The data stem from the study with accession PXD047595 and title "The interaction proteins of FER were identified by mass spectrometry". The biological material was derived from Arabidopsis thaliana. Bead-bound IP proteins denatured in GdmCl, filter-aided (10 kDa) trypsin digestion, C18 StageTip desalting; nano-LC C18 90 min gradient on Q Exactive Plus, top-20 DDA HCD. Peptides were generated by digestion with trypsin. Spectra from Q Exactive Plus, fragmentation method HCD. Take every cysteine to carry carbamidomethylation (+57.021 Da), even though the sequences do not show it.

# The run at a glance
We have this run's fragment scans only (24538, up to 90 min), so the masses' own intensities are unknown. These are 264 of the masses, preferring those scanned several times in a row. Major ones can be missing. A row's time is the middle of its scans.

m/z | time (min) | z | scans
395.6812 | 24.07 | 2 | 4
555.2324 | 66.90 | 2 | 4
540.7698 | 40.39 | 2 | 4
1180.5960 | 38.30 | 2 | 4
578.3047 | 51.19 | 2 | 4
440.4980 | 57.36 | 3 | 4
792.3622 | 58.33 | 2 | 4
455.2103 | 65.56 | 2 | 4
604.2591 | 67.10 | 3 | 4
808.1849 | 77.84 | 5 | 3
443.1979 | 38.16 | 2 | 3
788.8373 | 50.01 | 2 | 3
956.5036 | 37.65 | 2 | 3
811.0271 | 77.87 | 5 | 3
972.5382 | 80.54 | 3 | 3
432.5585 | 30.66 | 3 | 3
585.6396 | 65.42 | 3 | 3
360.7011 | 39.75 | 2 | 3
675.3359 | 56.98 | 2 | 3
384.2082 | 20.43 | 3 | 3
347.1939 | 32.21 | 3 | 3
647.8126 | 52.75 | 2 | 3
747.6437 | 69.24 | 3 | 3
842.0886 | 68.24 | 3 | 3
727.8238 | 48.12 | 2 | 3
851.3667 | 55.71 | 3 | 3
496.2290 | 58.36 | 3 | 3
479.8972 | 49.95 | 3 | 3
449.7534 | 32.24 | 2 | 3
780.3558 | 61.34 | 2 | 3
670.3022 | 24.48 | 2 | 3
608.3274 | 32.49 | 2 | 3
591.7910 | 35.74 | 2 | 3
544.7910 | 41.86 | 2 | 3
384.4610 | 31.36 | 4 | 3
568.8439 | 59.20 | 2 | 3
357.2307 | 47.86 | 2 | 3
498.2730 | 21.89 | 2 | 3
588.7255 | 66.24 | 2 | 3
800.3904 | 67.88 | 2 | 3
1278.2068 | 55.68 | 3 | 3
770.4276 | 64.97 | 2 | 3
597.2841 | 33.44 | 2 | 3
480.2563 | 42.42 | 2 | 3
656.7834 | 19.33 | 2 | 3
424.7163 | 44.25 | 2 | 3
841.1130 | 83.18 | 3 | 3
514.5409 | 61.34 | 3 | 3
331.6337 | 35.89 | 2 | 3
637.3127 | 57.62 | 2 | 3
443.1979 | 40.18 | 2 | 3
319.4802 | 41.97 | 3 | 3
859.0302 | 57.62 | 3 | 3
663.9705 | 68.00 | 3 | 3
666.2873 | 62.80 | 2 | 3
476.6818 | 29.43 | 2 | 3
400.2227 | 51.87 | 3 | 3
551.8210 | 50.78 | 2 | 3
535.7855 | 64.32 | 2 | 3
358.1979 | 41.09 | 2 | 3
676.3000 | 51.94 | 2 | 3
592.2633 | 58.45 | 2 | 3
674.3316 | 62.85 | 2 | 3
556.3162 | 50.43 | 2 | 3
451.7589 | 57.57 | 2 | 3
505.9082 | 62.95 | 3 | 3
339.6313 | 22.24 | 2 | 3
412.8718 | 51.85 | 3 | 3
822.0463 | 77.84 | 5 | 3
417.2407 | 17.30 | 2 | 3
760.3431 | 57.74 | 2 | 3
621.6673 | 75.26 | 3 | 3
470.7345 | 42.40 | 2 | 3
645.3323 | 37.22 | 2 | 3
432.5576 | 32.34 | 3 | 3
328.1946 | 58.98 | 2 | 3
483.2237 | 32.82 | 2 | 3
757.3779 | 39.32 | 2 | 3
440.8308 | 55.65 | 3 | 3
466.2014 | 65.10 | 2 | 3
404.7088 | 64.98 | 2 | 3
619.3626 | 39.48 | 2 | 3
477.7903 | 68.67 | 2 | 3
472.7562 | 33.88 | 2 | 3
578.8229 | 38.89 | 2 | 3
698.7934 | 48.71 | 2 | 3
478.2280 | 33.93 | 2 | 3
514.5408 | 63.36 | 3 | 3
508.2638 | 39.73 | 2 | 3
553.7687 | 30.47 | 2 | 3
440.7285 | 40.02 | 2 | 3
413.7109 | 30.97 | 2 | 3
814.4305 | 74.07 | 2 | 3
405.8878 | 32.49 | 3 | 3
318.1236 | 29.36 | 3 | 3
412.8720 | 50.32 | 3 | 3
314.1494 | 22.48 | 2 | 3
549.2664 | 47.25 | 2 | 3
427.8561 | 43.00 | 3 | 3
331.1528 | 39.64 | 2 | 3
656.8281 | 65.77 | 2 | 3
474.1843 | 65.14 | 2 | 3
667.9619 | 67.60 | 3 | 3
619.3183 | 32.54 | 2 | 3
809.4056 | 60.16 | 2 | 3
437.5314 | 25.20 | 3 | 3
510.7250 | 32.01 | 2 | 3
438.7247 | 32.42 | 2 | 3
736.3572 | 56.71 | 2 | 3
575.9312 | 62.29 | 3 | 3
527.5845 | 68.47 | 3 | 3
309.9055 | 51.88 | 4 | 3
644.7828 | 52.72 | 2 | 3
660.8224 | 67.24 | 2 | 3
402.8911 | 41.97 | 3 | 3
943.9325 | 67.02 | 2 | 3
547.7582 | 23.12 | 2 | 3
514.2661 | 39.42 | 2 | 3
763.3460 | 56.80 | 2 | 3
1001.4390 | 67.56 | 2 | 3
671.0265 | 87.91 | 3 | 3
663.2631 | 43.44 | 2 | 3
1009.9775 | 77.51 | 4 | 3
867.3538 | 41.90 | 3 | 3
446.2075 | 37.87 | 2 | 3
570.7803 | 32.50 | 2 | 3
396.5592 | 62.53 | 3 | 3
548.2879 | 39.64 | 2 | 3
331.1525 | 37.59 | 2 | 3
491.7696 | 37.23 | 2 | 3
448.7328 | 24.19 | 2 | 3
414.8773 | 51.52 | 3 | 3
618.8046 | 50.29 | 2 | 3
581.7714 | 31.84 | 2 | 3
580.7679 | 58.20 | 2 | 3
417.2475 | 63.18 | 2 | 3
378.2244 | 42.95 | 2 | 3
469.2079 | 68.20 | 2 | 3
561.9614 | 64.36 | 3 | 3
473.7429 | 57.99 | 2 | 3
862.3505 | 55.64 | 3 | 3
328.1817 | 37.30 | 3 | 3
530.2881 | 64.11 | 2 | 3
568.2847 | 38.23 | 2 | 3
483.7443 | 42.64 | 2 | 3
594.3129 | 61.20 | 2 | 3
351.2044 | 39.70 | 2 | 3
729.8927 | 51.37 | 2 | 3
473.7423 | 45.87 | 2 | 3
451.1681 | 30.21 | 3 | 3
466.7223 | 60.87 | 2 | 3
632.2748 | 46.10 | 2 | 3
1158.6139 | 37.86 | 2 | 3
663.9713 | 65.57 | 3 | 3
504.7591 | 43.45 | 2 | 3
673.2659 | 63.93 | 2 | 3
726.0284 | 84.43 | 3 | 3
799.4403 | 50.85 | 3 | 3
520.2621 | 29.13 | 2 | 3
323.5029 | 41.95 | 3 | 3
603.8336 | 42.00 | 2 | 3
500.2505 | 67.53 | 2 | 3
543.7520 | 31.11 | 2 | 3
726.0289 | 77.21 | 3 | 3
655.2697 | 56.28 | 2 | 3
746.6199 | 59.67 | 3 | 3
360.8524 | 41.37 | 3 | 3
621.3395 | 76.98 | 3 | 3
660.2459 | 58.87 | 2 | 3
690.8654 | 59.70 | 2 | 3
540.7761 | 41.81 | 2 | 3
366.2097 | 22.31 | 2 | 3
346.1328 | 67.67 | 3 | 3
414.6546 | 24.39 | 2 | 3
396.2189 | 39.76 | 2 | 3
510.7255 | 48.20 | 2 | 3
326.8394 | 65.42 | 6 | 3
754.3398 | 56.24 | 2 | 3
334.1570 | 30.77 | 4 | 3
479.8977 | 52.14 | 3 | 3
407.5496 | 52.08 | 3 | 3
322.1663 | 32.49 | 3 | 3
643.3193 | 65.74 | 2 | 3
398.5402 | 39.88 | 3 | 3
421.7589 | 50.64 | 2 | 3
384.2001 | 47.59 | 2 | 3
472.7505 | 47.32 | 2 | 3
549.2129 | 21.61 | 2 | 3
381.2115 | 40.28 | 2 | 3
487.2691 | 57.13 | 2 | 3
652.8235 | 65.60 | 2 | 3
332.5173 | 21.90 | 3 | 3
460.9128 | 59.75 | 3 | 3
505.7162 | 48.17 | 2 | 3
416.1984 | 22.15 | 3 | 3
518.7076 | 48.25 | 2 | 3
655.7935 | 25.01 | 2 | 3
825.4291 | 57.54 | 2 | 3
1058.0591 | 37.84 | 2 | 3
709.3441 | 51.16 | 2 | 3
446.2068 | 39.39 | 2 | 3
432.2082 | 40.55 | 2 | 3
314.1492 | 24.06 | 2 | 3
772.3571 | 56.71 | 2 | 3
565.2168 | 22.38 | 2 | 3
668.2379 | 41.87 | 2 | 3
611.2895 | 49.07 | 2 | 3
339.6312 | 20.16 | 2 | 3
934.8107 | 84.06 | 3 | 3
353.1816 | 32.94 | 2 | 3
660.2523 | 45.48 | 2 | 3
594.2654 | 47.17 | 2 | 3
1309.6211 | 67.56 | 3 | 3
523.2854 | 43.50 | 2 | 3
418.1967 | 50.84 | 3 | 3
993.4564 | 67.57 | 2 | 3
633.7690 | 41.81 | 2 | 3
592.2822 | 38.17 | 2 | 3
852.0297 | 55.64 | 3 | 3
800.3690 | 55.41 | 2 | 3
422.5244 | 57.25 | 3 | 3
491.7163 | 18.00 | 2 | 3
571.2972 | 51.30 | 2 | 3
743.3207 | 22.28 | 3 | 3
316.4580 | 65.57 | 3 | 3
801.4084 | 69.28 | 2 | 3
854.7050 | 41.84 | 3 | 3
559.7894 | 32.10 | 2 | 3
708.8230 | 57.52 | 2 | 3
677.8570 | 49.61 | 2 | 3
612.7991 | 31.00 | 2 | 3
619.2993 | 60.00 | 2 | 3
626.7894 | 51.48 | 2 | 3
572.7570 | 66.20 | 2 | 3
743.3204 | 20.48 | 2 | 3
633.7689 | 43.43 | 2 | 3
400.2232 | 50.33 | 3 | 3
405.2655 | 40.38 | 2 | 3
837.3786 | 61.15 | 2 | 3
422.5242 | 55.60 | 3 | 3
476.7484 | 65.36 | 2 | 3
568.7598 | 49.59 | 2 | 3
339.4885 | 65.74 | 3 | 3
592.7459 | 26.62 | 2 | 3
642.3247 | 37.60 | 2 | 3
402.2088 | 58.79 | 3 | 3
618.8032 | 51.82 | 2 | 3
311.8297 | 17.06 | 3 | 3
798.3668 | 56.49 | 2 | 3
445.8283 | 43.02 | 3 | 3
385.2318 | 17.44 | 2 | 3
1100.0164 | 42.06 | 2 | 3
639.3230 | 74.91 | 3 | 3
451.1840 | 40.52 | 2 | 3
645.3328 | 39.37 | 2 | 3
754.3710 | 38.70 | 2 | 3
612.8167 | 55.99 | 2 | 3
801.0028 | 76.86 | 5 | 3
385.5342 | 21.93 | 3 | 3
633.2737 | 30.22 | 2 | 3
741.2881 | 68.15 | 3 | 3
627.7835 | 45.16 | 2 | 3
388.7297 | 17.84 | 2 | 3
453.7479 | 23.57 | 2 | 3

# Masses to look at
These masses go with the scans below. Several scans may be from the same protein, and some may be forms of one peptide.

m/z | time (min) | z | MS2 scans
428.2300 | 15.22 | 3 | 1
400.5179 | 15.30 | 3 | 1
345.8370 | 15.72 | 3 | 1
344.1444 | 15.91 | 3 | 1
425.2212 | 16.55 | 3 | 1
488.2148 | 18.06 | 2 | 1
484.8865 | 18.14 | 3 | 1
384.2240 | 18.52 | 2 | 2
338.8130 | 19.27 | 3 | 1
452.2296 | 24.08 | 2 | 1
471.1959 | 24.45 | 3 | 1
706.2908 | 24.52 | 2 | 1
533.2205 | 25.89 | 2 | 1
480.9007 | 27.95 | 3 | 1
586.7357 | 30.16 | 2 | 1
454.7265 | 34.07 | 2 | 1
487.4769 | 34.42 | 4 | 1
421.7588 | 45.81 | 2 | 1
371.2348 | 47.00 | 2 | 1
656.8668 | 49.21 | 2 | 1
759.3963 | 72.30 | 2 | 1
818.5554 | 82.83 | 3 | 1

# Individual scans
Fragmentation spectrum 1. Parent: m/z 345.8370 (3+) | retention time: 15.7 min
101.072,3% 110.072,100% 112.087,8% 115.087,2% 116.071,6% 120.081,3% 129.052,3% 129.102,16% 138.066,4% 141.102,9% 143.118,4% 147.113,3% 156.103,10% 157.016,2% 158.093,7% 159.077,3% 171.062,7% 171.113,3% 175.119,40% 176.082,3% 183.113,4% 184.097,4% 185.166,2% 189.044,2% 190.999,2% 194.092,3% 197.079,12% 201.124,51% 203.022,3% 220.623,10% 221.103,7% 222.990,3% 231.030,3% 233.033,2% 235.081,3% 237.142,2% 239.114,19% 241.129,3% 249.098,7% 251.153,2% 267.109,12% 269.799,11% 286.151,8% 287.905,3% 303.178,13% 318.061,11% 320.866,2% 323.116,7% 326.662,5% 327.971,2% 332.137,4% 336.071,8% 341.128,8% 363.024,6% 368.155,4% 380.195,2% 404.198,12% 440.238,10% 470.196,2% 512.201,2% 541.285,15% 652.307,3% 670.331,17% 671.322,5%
Leading candidate: DIHETHQR (confidence 99%)
From: COP1-interactive protein 1 (CIP1, F4JZY1)
Peaks accounted for: 175.119 (y1), 303.178 (y2), 440.238 (y3), 220.623 (y3^2+), 541.285 (y4), 670.331 (y5), 404.198 (y6^2+), 269.799 (y6^3+), 158.093 (y1-NH3), 286.151 (y2-NH3), 326.662 (y5-H2O^2+), 201.124 (a2), 221.103 (internal TH-H2O), 239.114 (internal TH), 249.098 (internal HE-H2O), 251.153 (internal IH), 267.109 (internal HE), 368.155 (internal HET), 380.195 (internal IHE), 101.072 (imm(Q)), 110.072 (imm(H)), 112.087 (imm(R-NH3))

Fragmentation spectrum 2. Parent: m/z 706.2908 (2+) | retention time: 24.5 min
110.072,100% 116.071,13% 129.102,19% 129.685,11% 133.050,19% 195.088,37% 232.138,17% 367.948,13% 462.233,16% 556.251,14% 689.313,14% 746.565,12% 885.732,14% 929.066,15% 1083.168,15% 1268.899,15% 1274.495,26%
Leading candidate: HGSDSSTYDTEGR (confidence 90%)
From: Probable peroxygenase 3 (PXG3, O22788)
Peaks accounted for: 232.138 (y2), 462.233 (y4), 1274.495 (y12), 195.088 (b2), 110.072 (imm(H))

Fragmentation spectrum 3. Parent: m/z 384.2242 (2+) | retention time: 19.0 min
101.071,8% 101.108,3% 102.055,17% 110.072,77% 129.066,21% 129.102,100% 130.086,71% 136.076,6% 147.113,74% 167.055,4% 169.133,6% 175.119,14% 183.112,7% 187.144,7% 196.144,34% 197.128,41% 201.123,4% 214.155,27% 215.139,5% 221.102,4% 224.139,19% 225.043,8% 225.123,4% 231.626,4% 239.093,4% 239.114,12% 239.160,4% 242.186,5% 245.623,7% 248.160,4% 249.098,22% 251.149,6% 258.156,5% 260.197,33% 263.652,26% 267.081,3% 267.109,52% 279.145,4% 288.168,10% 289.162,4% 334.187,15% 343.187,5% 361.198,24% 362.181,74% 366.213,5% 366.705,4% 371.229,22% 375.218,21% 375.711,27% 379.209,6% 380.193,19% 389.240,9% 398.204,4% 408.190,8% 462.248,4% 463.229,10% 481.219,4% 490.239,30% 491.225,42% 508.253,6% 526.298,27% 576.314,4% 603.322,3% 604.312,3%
Leading candidate: GALHELK (confidence 98%)
From: hypothetical protein (AT9943_LOCUS1135, A0A7G2DV54)
Peaks accounted for: 147.113 (y1), 260.197 (y2), 389.240 (y3), 526.298 (y4), 263.652 (y4^2+), 129.066 (b2), 379.209 (b4), 508.253 (b5), 129.102 (y1-H2O), 130.086 (y1-NH3), 242.186 (y2-H2O), 371.229 (y3-H2O), 224.139 (b3-H2O), 361.198 (b4-H2O), 490.239 (b5-H2O), 245.623 (b5-H2O^2+), 603.322 (b6-H2O), 101.071 (a2), 214.155 (a3), 375.218 (precursor-H2O^2+), 375.711 (precursor-NH3^2+), 239.114 (internal HE-CO), 249.098 (internal HE-H2O), 251.149 (internal LH), 267.109 (internal HE), 362.181 (internal LHE-H2O), 380.193 (internal LHE), 101.108 (imm(K)), 102.055 (imm(E)), 110.072 (imm(H))

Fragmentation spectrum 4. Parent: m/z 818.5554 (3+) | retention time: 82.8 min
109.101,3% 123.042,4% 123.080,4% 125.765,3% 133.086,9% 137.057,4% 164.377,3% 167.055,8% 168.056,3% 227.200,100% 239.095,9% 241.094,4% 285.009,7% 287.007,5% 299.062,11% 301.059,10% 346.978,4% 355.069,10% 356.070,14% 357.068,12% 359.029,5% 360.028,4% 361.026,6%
Leading candidate: none found

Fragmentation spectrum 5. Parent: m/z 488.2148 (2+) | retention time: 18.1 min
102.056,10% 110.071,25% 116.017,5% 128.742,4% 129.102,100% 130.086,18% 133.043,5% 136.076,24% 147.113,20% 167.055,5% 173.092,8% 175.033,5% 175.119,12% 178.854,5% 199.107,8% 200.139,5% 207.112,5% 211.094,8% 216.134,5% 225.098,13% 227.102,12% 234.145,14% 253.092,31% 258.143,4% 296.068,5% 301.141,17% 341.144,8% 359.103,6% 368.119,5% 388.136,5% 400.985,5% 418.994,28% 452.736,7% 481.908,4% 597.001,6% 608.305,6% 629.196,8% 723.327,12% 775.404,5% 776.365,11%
Leading candidate: DHDTCISK (confidence 98%)
From: Vacuolar-sorting receptor 3 (VSR3, O80977) (or a close relative)
Peaks accounted for: 147.113 (y1), 234.145 (y2), 608.305 (y5), 723.327 (y6), 253.092 (b2), 368.119 (b3), 629.196 (b5), 129.102 (y1-H2O), 130.086 (y1-NH3), 216.134 (y2-H2O), 225.098 (a2), 110.071 (imm(H)), 133.043 (imm(C(cam)))

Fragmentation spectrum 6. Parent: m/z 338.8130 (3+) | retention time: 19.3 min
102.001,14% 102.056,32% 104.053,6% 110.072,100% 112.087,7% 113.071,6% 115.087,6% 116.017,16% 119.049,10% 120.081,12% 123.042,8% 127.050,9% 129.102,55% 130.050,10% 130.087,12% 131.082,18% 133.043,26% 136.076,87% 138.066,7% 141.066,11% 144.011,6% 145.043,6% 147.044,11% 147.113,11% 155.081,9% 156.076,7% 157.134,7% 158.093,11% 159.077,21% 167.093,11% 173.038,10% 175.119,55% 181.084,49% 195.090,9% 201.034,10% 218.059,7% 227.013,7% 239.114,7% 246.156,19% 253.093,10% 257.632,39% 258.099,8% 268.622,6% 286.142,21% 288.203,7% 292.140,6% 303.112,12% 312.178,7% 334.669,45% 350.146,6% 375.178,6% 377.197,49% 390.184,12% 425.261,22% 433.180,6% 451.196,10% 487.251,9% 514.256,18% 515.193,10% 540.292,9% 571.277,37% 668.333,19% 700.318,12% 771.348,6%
Leading candidate: CGEPGHMAR (confidence 99%)
From: Cold shock domain-containing protein 4 (CSP4, Q38896) (or a close relative)
Peaks accounted for: 175.119 (y1), 246.156 (y2), 377.197 (y3), 514.256 (y4), 257.632 (y4^2+), 571.277 (y5), 286.142 (y5^2+), 668.333 (y6), 334.669 (y6^2+), 218.059 (b2), 158.093 (y1-NH3), 390.184 (y7-H2O^2+), 133.043 (a1), 155.081 (internal PG), 292.140 (internal PGH), 102.056 (imm(E)), 104.053 (imm(M)), 110.072 (imm(H)), 112.087 (imm(R-NH3))

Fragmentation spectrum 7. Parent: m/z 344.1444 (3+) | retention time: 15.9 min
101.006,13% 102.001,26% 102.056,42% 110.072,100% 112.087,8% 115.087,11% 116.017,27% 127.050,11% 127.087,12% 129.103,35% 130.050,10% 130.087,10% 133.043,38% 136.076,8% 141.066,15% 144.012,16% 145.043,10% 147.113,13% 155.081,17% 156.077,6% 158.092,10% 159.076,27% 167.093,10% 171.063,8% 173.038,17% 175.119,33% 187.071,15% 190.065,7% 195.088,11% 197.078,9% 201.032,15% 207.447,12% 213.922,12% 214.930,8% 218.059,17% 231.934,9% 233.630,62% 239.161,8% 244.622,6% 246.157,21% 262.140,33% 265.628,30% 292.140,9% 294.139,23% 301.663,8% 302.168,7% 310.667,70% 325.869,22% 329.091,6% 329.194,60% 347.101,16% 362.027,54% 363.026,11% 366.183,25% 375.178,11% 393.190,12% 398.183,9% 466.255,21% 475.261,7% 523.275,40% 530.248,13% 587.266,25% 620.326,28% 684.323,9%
Compared with scan 6, the neutral mass is about 15.99 Da heavier. Shared peaks include scan 6's b2, y1 and y2. Shifted by that mass, divided by the ion's charge: scan 6's y3 to 393.190, y4 to 530.248, y4^2+ to 265.628, y5 to 587.266, y5^2+ to 294.139.
Leading candidate: CGEPGHM[Oxidation]AR (confidence 99%)
From: Cold shock domain-containing protein 4 (CSP4, Q38896) (or a close relative)
Peaks accounted for: 175.119 (y1), 246.157 (y2), 393.190 (y3), 530.248 (y4), 265.628 (y4^2+), 587.266 (y5), 294.139 (y5^2+), 684.323 (y6), 218.059 (b2), 347.101 (b3), 158.092 (y1-NH3), 329.194 (y3-CH4SO), 375.178 (y3-H2O), 466.255 (y4-CH4SO), 233.630 (y4-CH4SO^2+), 523.275 (y5-CH4SO), 262.140 (y5-CH4SO^2+), 620.326 (y6-CH4SO), 398.183 (y7-H2O^2+), 329.091 (b3-H2O), 133.043 (a1), 190.065 (a2), 292.140 (internal PGH), 102.056 (imm(E)), 110.072 (imm(H)), 112.087 (imm(R-NH3))

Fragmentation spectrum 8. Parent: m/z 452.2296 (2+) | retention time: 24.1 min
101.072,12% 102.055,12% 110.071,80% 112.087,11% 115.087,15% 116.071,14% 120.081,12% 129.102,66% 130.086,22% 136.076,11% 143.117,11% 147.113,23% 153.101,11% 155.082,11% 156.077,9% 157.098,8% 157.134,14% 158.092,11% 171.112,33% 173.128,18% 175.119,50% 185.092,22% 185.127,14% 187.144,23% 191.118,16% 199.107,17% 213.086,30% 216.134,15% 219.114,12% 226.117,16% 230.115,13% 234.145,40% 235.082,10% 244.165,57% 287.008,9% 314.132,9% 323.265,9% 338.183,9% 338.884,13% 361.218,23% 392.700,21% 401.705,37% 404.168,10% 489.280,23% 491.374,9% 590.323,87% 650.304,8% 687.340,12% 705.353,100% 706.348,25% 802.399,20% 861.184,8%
Leading candidate: TPDTQSVR (confidence 99%)
From: Cellulose synthase A catalytic subunit 1 [UDP-forming] (CESA1, O48946)
Peaks accounted for: 175.119 (y1), 361.218 (y3), 489.280 (y4), 590.323 (y5), 705.353 (y6), 802.399 (y7), 401.705 (y7^2+), 199.107 (b2), 314.132 (b3), 158.092 (y1-NH3), 687.340 (y6-H2O), 392.700 (y7-H2O^2+), 171.112 (a2), 101.072 (imm(Q)), 112.087 (imm(R-NH3))

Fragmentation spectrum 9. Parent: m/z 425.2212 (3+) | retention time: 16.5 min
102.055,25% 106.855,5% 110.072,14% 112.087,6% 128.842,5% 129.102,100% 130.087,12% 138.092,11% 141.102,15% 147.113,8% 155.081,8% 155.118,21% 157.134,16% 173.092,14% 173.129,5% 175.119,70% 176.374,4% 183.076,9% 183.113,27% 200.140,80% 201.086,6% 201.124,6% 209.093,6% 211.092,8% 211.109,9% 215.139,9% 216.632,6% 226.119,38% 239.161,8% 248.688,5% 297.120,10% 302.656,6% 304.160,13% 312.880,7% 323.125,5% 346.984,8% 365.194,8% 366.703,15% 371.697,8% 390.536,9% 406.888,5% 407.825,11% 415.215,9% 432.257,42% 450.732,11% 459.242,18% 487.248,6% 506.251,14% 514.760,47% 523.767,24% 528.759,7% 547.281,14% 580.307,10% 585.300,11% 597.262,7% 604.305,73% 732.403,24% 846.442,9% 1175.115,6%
Leading candidate: NLEANKGDKER (confidence 99%)
From: Cytosolic sulfotransferase 16 (SOT16, Q9C9D0)
Peaks accounted for: 175.119 (y1), 304.160 (y2), 432.257 (y3), 216.632 (y3^2+), 547.281 (y4), 604.305 (y5), 302.656 (y5^2+), 732.403 (y6), 366.703 (y6^2+), 846.442 (y7), 459.242 (y8^2+), 523.767 (y9^2+), 580.307 (y10^2+), 415.215 (y7-NH3^2+), 450.732 (y8-NH3^2+), 514.760 (y9-H2O^2+), 211.109 (b2-NH3), 200.140 (a2), 173.092 (internal EA-CO), 183.076 (internal EA-H2O), 201.086 (internal EA), 102.055 (imm(E)), 112.087 (imm(R-NH3))

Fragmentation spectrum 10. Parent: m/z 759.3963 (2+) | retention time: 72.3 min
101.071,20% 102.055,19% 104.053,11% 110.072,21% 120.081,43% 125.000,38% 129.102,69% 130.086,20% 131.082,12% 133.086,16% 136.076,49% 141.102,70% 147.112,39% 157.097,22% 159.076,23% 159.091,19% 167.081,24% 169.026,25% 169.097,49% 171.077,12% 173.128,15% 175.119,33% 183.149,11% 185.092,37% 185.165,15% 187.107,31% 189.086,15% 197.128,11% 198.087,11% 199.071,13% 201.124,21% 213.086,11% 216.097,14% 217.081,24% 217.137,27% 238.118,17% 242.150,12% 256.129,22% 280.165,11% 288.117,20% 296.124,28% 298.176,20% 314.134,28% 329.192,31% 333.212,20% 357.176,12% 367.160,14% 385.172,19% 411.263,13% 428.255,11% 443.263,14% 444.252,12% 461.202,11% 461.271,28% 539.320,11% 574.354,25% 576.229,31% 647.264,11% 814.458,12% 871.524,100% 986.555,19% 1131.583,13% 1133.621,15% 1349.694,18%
Leading candidate: APSEFDPSLIQSVK (confidence 99%)
From: Dolichyl-diphosphooligosaccharide--protein glycosyltransferase subunit 2 (RPN2, Q93Z16)
Peaks accounted for: 147.112 (y1), 333.212 (y3), 461.271 (y4), 574.354 (y5), 871.524 (y8), 986.555 (y9), 1133.621 (y10), 1349.694 (y12), 169.097 (b2), 256.129 (b3), 385.172 (b4), 647.264 (b6), 129.102 (y1-H2O), 130.086 (y1-NH3), 443.263 (y4-H2O), 238.118 (b3-H2O), 367.160 (b4-H2O), 141.102 (a2), 357.176 (a4), 280.165 (internal PSL-H2O), 296.124 (internal PSE-H2O), 298.176 (internal PSL), 314.134 (internal PSE), 411.263 (internal PSLI), 461.202 (internal PSEF), 539.320 (internal PSLIQ), 576.229 (internal PSEFD), 101.071 (imm(Q)), 102.055 (imm(E)), 120.081 (imm(F))

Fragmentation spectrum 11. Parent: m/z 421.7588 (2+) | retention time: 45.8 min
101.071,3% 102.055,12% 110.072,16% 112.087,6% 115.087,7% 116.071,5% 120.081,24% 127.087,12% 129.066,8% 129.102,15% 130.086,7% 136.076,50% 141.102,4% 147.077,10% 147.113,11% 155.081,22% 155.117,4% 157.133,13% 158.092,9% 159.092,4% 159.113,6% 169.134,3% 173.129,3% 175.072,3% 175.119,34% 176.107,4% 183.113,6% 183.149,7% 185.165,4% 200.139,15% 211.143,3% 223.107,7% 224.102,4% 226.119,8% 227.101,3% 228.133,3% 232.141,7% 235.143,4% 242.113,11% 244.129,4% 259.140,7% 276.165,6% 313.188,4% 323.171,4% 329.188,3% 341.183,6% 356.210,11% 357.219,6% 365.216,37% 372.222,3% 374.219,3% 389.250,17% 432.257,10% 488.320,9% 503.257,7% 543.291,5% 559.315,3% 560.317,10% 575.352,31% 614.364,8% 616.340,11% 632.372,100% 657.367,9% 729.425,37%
Leading candidate: IPGSVITR (confidence 99%)
From: Protein RETICULATA-RELATED 4, chloroplastic (RER4, Q94CJ5)
Peaks accounted for: 175.119 (y1), 276.165 (y2), 389.250 (y3), 488.320 (y4), 575.352 (y5), 632.372 (y6), 729.425 (y7), 365.216 (y7^2+), 211.143 (b2), 158.092 (y1-NH3), 259.140 (y2-NH3), 372.222 (y3-NH3), 614.364 (y6-H2O), 356.210 (y7-H2O^2+), 183.149 (a2), 127.087 (internal PG-CO), 155.081 (internal PG), 224.102 (internal PGS-H2O), 226.119 (internal GSV-H2O), 242.113 (internal PGS), 244.129 (internal GSV), 341.183 (internal PGSV), 112.087 (imm(R-NH3))

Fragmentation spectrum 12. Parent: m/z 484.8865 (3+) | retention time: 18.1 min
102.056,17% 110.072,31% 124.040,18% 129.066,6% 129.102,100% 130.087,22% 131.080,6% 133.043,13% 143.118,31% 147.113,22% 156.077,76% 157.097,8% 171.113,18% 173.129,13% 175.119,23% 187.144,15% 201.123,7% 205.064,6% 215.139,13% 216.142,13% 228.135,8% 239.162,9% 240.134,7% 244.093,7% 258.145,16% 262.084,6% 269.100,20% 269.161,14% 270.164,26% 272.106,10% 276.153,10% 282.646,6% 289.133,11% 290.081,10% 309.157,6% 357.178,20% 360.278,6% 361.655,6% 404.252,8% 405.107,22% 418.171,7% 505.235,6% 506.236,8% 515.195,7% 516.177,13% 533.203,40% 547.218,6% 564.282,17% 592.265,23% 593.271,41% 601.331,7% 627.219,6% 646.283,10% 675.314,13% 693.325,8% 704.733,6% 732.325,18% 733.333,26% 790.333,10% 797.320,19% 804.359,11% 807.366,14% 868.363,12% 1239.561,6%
Leading candidate: KCEDINECKEK (confidence 99%)
From: Vacuolar-sorting receptor 3 (VSR3, O80977) (or a close relative)
Peaks accounted for: 147.113 (y1), 276.153 (y2), 404.252 (y3), 564.282 (y4), 282.646 (y4^2+), 693.325 (y5), 807.366 (y6), 289.133 (b2), 418.171 (b3), 533.203 (b4), 646.283 (b5), 129.102 (y1-H2O), 130.087 (y1-NH3), 258.145 (y2-H2O), 675.314 (y5-H2O), 790.333 (y6-NH3), 272.106 (b2-NH3), 515.195 (b4-H2O), 516.177 (b4-NH3), 357.178 (internal INE), 405.107 (internal CED), 547.218 (internal ECKE), 102.056 (imm(E)), 133.043 (imm(C(cam)))

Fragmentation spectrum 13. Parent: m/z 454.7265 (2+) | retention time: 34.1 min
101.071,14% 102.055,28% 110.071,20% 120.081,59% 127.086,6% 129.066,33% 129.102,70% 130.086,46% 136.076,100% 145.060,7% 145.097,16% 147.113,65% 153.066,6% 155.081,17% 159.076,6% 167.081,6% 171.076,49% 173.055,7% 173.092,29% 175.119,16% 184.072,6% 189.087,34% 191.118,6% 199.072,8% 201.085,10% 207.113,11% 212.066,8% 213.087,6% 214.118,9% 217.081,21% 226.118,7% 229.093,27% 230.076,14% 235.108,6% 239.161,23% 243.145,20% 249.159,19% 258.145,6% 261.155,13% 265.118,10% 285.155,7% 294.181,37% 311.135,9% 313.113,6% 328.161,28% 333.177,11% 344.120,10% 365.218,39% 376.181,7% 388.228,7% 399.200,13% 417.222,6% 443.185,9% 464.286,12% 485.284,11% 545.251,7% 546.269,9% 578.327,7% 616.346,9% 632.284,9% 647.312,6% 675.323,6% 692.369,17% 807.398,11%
Leading candidate: TDNNVAFK (confidence 99%)
From: Vesicle-associated protein 1-1 (PVA11, Q8VZ95) (or a close relative)
Peaks accounted for: 147.113 (y1), 294.181 (y2), 365.218 (y3), 464.286 (y4), 578.327 (y5), 692.369 (y6), 807.398 (y7), 217.081 (b2), 129.102 (y1-H2O), 130.086 (y1-NH3), 199.072 (b2-H2O), 313.113 (b3-H2O), 189.087 (a2), 285.155 (internal NVA), 328.161 (internal NNV), 344.120 (internal DNN), 399.200 (internal NNVA), 443.185 (internal DNNV), 120.081 (imm(F))

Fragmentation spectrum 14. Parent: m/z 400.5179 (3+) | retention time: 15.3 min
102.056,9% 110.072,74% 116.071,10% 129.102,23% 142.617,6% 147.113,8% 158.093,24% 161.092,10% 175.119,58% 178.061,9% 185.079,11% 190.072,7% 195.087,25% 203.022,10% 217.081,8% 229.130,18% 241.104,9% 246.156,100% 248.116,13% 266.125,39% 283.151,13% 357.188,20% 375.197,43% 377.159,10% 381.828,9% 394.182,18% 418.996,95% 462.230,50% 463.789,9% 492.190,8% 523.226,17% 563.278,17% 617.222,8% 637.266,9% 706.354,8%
Leading candidate: AGHQENTSEAR (confidence 99%)
From: Vesicle-associated protein 1-1 (PVA11, Q8VZ95)
Peaks accounted for: 175.119 (y1), 246.156 (y2), 375.197 (y3), 462.230 (y4), 563.278 (y5), 266.125 (b3), 394.182 (b4), 523.226 (b5), 637.266 (b6), 158.093 (y1-NH3), 229.130 (y2-NH3), 357.188 (y3-H2O), 248.116 (b3-H2O), 377.159 (b4-NH3), 195.087 (internal GH), 217.081 (internal SE), 102.056 (imm(E)), 110.072 (imm(H))

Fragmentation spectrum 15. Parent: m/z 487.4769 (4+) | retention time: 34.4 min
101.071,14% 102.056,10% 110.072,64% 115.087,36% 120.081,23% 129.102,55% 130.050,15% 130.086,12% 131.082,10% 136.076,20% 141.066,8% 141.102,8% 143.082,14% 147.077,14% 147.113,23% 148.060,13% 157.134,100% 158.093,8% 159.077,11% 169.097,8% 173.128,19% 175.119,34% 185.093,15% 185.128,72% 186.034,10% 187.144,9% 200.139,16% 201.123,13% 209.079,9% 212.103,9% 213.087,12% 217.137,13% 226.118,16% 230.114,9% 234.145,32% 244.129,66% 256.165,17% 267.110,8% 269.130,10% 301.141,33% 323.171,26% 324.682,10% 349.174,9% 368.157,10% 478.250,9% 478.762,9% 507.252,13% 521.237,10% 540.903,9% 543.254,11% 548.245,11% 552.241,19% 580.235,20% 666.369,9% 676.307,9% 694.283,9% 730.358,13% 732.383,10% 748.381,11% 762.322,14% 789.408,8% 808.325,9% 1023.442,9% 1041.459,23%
Leading candidate: ALAAPDTEHPNGTEGHDSK (confidence 99%)
From: Probable peroxygenase 3 (PXG3, O22788)
Peaks accounted for: 147.113 (y1), 234.145 (y2), 349.174 (y3), 543.254 (y5), 1041.459 (y10), 521.237 (y10^2+), 762.322 (y14^2+), 540.903 (y15^3+), 185.128 (b2), 256.165 (b3), 129.102 (y1-H2O), 130.086 (y1-NH3), 1023.442 (y10-H2O), 157.134 (a2), 368.157 (internal TEH), 580.235 (internal PDTEH), 102.056 (imm(E)), 110.072 (imm(H))

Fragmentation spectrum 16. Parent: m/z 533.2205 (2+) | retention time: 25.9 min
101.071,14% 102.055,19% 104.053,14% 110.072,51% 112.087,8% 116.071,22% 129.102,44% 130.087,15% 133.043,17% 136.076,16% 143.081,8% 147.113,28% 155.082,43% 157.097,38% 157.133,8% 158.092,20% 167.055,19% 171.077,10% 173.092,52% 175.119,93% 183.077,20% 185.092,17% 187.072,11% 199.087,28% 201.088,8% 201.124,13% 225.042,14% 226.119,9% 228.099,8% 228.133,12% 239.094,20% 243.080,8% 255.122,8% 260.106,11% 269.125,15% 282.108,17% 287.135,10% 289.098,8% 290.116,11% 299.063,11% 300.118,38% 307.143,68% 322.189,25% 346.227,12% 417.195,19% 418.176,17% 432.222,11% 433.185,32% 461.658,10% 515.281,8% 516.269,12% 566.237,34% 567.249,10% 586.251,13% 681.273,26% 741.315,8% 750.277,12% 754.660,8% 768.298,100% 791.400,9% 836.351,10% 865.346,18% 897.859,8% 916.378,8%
Leading candidate: EAPSDMQCK (confidence 99%)
From: Vesicle-associated protein 1-1 (PVA11, Q8VZ95)
Peaks accounted for: 147.113 (y1), 307.143 (y2), 566.237 (y4), 681.273 (y5), 768.298 (y6), 865.346 (y7), 433.185 (y7^2+), 201.088 (b2), 129.102 (y1-H2O), 130.087 (y1-NH3), 290.116 (y2-NH3), 418.176 (y3-NH3), 750.277 (y6-H2O), 183.077 (b2-H2O), 102.055 (a1), 173.092 (a2), 282.108 (internal PSD-H2O), 300.118 (internal PSD), 101.071 (imm(Q)), 104.053 (imm(M)), 133.043 (imm(C(cam)))

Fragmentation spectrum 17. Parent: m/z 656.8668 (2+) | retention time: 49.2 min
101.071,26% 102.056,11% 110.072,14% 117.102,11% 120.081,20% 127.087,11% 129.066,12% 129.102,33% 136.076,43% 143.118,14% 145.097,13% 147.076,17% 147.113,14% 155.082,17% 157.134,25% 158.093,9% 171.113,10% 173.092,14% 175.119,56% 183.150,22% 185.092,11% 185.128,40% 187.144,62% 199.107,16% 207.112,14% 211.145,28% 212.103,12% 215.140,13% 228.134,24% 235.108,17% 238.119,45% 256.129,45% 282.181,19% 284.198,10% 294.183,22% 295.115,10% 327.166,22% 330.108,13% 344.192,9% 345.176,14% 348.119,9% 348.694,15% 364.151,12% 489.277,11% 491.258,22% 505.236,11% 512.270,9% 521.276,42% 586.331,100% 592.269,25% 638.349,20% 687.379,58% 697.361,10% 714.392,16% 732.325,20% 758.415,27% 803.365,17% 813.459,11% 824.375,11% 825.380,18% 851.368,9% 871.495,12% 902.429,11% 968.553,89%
Leading candidate: ATTAPLAPVTSQR (confidence 99%)
From: Probable peroxygenase 3 (PXG3, O22788)
Peaks accounted for: 175.119 (y1), 491.258 (y4), 687.379 (y6), 344.192 (y6^2+), 758.415 (y7), 871.495 (y8), 968.553 (y9), 173.092 (b2), 345.176 (b4), 158.093 (y1-NH3), 155.082 (b2-H2O), 256.129 (b3-H2O), 327.166 (b4-H2O), 145.097 (a2), 282.181 (internal APL), 101.071 (imm(Q))

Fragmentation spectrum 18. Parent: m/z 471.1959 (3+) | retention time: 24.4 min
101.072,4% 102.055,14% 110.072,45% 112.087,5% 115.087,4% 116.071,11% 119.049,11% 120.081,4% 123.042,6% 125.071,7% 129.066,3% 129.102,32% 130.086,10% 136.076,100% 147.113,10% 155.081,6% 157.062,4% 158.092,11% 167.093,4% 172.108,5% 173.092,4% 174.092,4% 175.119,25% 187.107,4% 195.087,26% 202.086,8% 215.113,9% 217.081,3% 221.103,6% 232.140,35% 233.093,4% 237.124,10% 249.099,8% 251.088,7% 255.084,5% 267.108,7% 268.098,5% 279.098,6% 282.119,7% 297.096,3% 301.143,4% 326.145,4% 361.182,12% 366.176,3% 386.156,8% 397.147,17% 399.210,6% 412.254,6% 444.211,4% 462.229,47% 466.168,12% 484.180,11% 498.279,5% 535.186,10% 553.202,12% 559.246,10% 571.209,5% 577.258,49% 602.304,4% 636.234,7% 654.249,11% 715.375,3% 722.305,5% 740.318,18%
The same neutral mass as scan 2, in a different charge state and at about the same time. Shared peaks include scan 2's b2, y2 and y4.
Leading candidate: HGSDSSTYDTEGR (confidence 99%)
From: Probable peroxygenase 3 (PXG3, O22788)
Peaks accounted for: 175.119 (y1), 232.140 (y2), 361.182 (y3), 462.229 (y4), 577.258 (y5), 740.318 (y6), 195.087 (b2), 282.119 (b3), 397.147 (b4), 484.180 (b5), 571.209 (b6), 158.092 (y1-NH3), 215.113 (y2-NH3), 559.246 (y5-H2O), 722.305 (y6-H2O), 466.168 (b5-H2O), 553.202 (b6-H2O), 654.249 (b7-H2O), 167.093 (a2), 217.081 (internal DT), 279.098 (internal YD), 102.055 (imm(E)), 110.072 (imm(H)), 112.087 (imm(R-NH3)), 136.076 (imm(Y))

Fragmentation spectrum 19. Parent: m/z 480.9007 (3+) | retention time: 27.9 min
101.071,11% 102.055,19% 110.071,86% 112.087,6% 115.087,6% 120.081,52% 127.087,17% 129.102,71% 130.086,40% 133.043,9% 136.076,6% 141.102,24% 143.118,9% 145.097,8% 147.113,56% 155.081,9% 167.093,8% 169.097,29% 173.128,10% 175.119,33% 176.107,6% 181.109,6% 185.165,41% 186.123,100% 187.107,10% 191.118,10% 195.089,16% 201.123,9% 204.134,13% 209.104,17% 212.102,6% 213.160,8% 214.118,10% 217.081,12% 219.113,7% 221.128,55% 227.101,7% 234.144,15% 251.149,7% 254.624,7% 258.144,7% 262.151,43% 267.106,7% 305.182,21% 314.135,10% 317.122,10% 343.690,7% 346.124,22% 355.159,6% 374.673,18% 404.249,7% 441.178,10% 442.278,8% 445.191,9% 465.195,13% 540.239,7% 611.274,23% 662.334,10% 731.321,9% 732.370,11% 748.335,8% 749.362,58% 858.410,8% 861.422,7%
Leading candidate: TFHGHEGDVNTVK (confidence 90%)
From: Guanine nucleotide-binding protein subunit beta (GB1, P49177)
Peaks accounted for: 147.113 (y1), 861.422 (y8), 355.159 (b6^2+), 441.178 (b8^2+), 129.102 (y1-H2O), 130.086 (y1-NH3), 221.128 (a2), 102.055 (imm(E)), 110.071 (imm(H)), 120.081 (imm(F))

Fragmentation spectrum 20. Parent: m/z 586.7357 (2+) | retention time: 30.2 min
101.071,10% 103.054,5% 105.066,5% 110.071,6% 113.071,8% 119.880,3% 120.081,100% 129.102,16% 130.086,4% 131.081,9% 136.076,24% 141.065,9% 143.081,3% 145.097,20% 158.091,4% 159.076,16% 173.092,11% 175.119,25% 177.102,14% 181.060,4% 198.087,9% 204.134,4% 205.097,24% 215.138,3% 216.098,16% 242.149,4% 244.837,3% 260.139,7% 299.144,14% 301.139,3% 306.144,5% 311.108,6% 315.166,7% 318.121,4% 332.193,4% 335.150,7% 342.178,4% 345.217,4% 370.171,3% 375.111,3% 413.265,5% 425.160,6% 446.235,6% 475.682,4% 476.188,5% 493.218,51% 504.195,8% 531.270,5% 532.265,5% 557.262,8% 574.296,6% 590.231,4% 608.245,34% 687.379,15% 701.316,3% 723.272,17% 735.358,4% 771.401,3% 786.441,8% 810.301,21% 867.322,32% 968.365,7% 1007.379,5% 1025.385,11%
Leading candidate: FGTGSDDGTCR (confidence 99%)
From: Guanine nucleotide-binding protein subunit beta (GB1, P49177)
Peaks accounted for: 175.119 (y1), 335.150 (y2), 493.218 (y4), 608.245 (y5), 723.272 (y6), 810.301 (y7), 867.322 (y8), 968.365 (y9), 1025.385 (y10), 205.097 (b2), 306.144 (b3), 158.091 (y1-NH3), 318.121 (y2-NH3), 476.188 (y4-NH3), 590.231 (y5-H2O), 425.160 (y8-H2O^2+), 475.682 (y9-H2O^2+), 1007.379 (y10-H2O), 504.195 (y10-H2O^2+), 177.102 (a2), 131.081 (internal GT-CO), 141.065 (internal GT-H2O), 159.076 (internal GT), 198.087 (internal GTG-H2O), 216.098 (internal GTG), 120.081 (imm(F))

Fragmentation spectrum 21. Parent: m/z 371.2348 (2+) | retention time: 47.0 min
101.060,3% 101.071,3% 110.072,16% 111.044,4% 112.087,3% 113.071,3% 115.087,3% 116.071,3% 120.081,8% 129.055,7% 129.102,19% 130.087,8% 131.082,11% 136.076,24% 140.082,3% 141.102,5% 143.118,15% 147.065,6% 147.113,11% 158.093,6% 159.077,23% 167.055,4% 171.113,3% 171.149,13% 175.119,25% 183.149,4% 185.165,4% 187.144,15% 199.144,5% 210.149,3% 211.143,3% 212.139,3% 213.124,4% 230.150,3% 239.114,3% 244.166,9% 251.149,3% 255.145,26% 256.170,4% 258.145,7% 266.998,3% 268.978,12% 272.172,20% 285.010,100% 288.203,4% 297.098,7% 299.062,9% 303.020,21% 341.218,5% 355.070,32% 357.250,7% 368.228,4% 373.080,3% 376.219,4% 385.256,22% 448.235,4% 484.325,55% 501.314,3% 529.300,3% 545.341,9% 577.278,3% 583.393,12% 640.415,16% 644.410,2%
Leading candidate: TGVVLPR (confidence 99%)
From: Vesicle-associated protein 1-1 (PVA11, Q8VZ95)
Peaks accounted for: 175.119 (y1), 272.172 (y2), 385.256 (y3), 484.325 (y4), 583.393 (y5), 640.415 (y6), 159.077 (b2), 258.145 (b3), 158.093 (y1-NH3), 255.145 (y2-NH3), 368.228 (y3-NH3), 131.082 (a2), 230.150 (a3), 112.087 (imm(R-NH3))

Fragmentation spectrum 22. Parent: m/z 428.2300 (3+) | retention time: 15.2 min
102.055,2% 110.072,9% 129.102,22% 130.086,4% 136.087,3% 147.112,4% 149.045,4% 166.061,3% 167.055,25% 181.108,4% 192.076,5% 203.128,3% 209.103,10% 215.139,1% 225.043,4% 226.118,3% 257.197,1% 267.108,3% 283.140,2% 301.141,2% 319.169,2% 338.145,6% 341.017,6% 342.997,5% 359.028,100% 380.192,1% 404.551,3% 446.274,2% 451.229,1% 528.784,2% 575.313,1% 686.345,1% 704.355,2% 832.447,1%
Leading candidate: AHELKEEGNKK (confidence 99%)
From: Protein CLMP1 (CLMP1, O48802)
Peaks accounted for: 147.112 (y1), 446.274 (y4), 575.313 (y5), 704.355 (y6), 832.447 (y7), 404.551 (y10^3+), 209.103 (b2), 338.145 (b3), 451.229 (b4), 226.118 (b4^2+), 129.102 (y1-H2O), 130.086 (y1-NH3), 257.197 (y2-H2O), 686.345 (y6-H2O), 528.784 (y9-H2O^2+), 181.108 (a2), 380.192 (internal HEL), 102.055 (imm(E)), 110.072 (imm(H))

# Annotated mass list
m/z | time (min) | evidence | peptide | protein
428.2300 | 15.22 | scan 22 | AHELKEEGNKK | CLMP1
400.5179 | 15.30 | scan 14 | AGHQENTSEAR | PVA11
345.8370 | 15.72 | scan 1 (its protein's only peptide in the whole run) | DIHETHQR | CIP1 (rests on one peptide)
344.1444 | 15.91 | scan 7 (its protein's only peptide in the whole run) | CGEPGHM[Oxidation]AR | CSP4 (or a close relative) (rests on one peptide)
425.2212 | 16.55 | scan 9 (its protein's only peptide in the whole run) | NLEANKGDKER | SOT16 (rests on one peptide)
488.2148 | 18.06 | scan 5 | DHDTCISK | VSR3 (or a close relative)
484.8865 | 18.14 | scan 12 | KCEDINECKEK | VSR3 (or a close relative)
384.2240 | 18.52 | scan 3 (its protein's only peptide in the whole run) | GALHELK | hypothetical protein (A0A7G2DV54) (rests on one peptide)
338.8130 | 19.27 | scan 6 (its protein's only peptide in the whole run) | CGEPGHMAR | CSP4 (or a close relative) (rests on one peptide)
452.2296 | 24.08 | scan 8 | TPDTQSVR | CESA1
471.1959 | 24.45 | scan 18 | HGSDSSTYDTEGR | PXG3
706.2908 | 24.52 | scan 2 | HGSDSSTYDTEGR | PXG3
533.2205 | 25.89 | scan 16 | EAPSDMQCK | PVA11
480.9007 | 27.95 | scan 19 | TFHGHEGDVNTVK | GB1
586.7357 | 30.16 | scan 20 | FGTGSDDGTCR | GB1
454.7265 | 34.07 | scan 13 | TDNNVAFK | PVA11 (or a close relative)
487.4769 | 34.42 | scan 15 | ALAAPDTEHPNGTEGHDSK | PXG3
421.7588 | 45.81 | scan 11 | IPGSVITR | RER4
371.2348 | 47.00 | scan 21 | TGVVLPR | PVA11
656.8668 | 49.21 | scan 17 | ATTAPLAPVTSQR | PXG3
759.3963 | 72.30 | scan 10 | APSEFDPSLIQSVK | RPN2
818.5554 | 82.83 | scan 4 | no label | -

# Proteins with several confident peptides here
- Scans 2, 15, 17 and 18: 3 peptides of Probable peroxygenase 3 (PXG3, O22788). These scans cover residues 9-21, 39-57 and 133-145 of its 236 residues.
- Scans 5 and 12: 2 peptides of Vacuolar-sorting receptor 3 (VSR3, O80977). These scans cover residues 514-524 and 554-561 of its 628 residues. Each could also come from a close relative.
- Scans 13, 14, 16 and 21: 4 peptides of Vesicle-associated protein 1-1 (PVA11, Q8VZ95). These scans cover residues 50-57, 72-78, 92-100 and 185-195 of its 256 residues. 1 of the peptides could also come from a close relative.
- Scans 19 and 20: 2 peptides of Guanine nucleotide-binding protein subunit beta (GB1, P49177). These scans cover residues 243-255 and 263-273 of its 377 residues.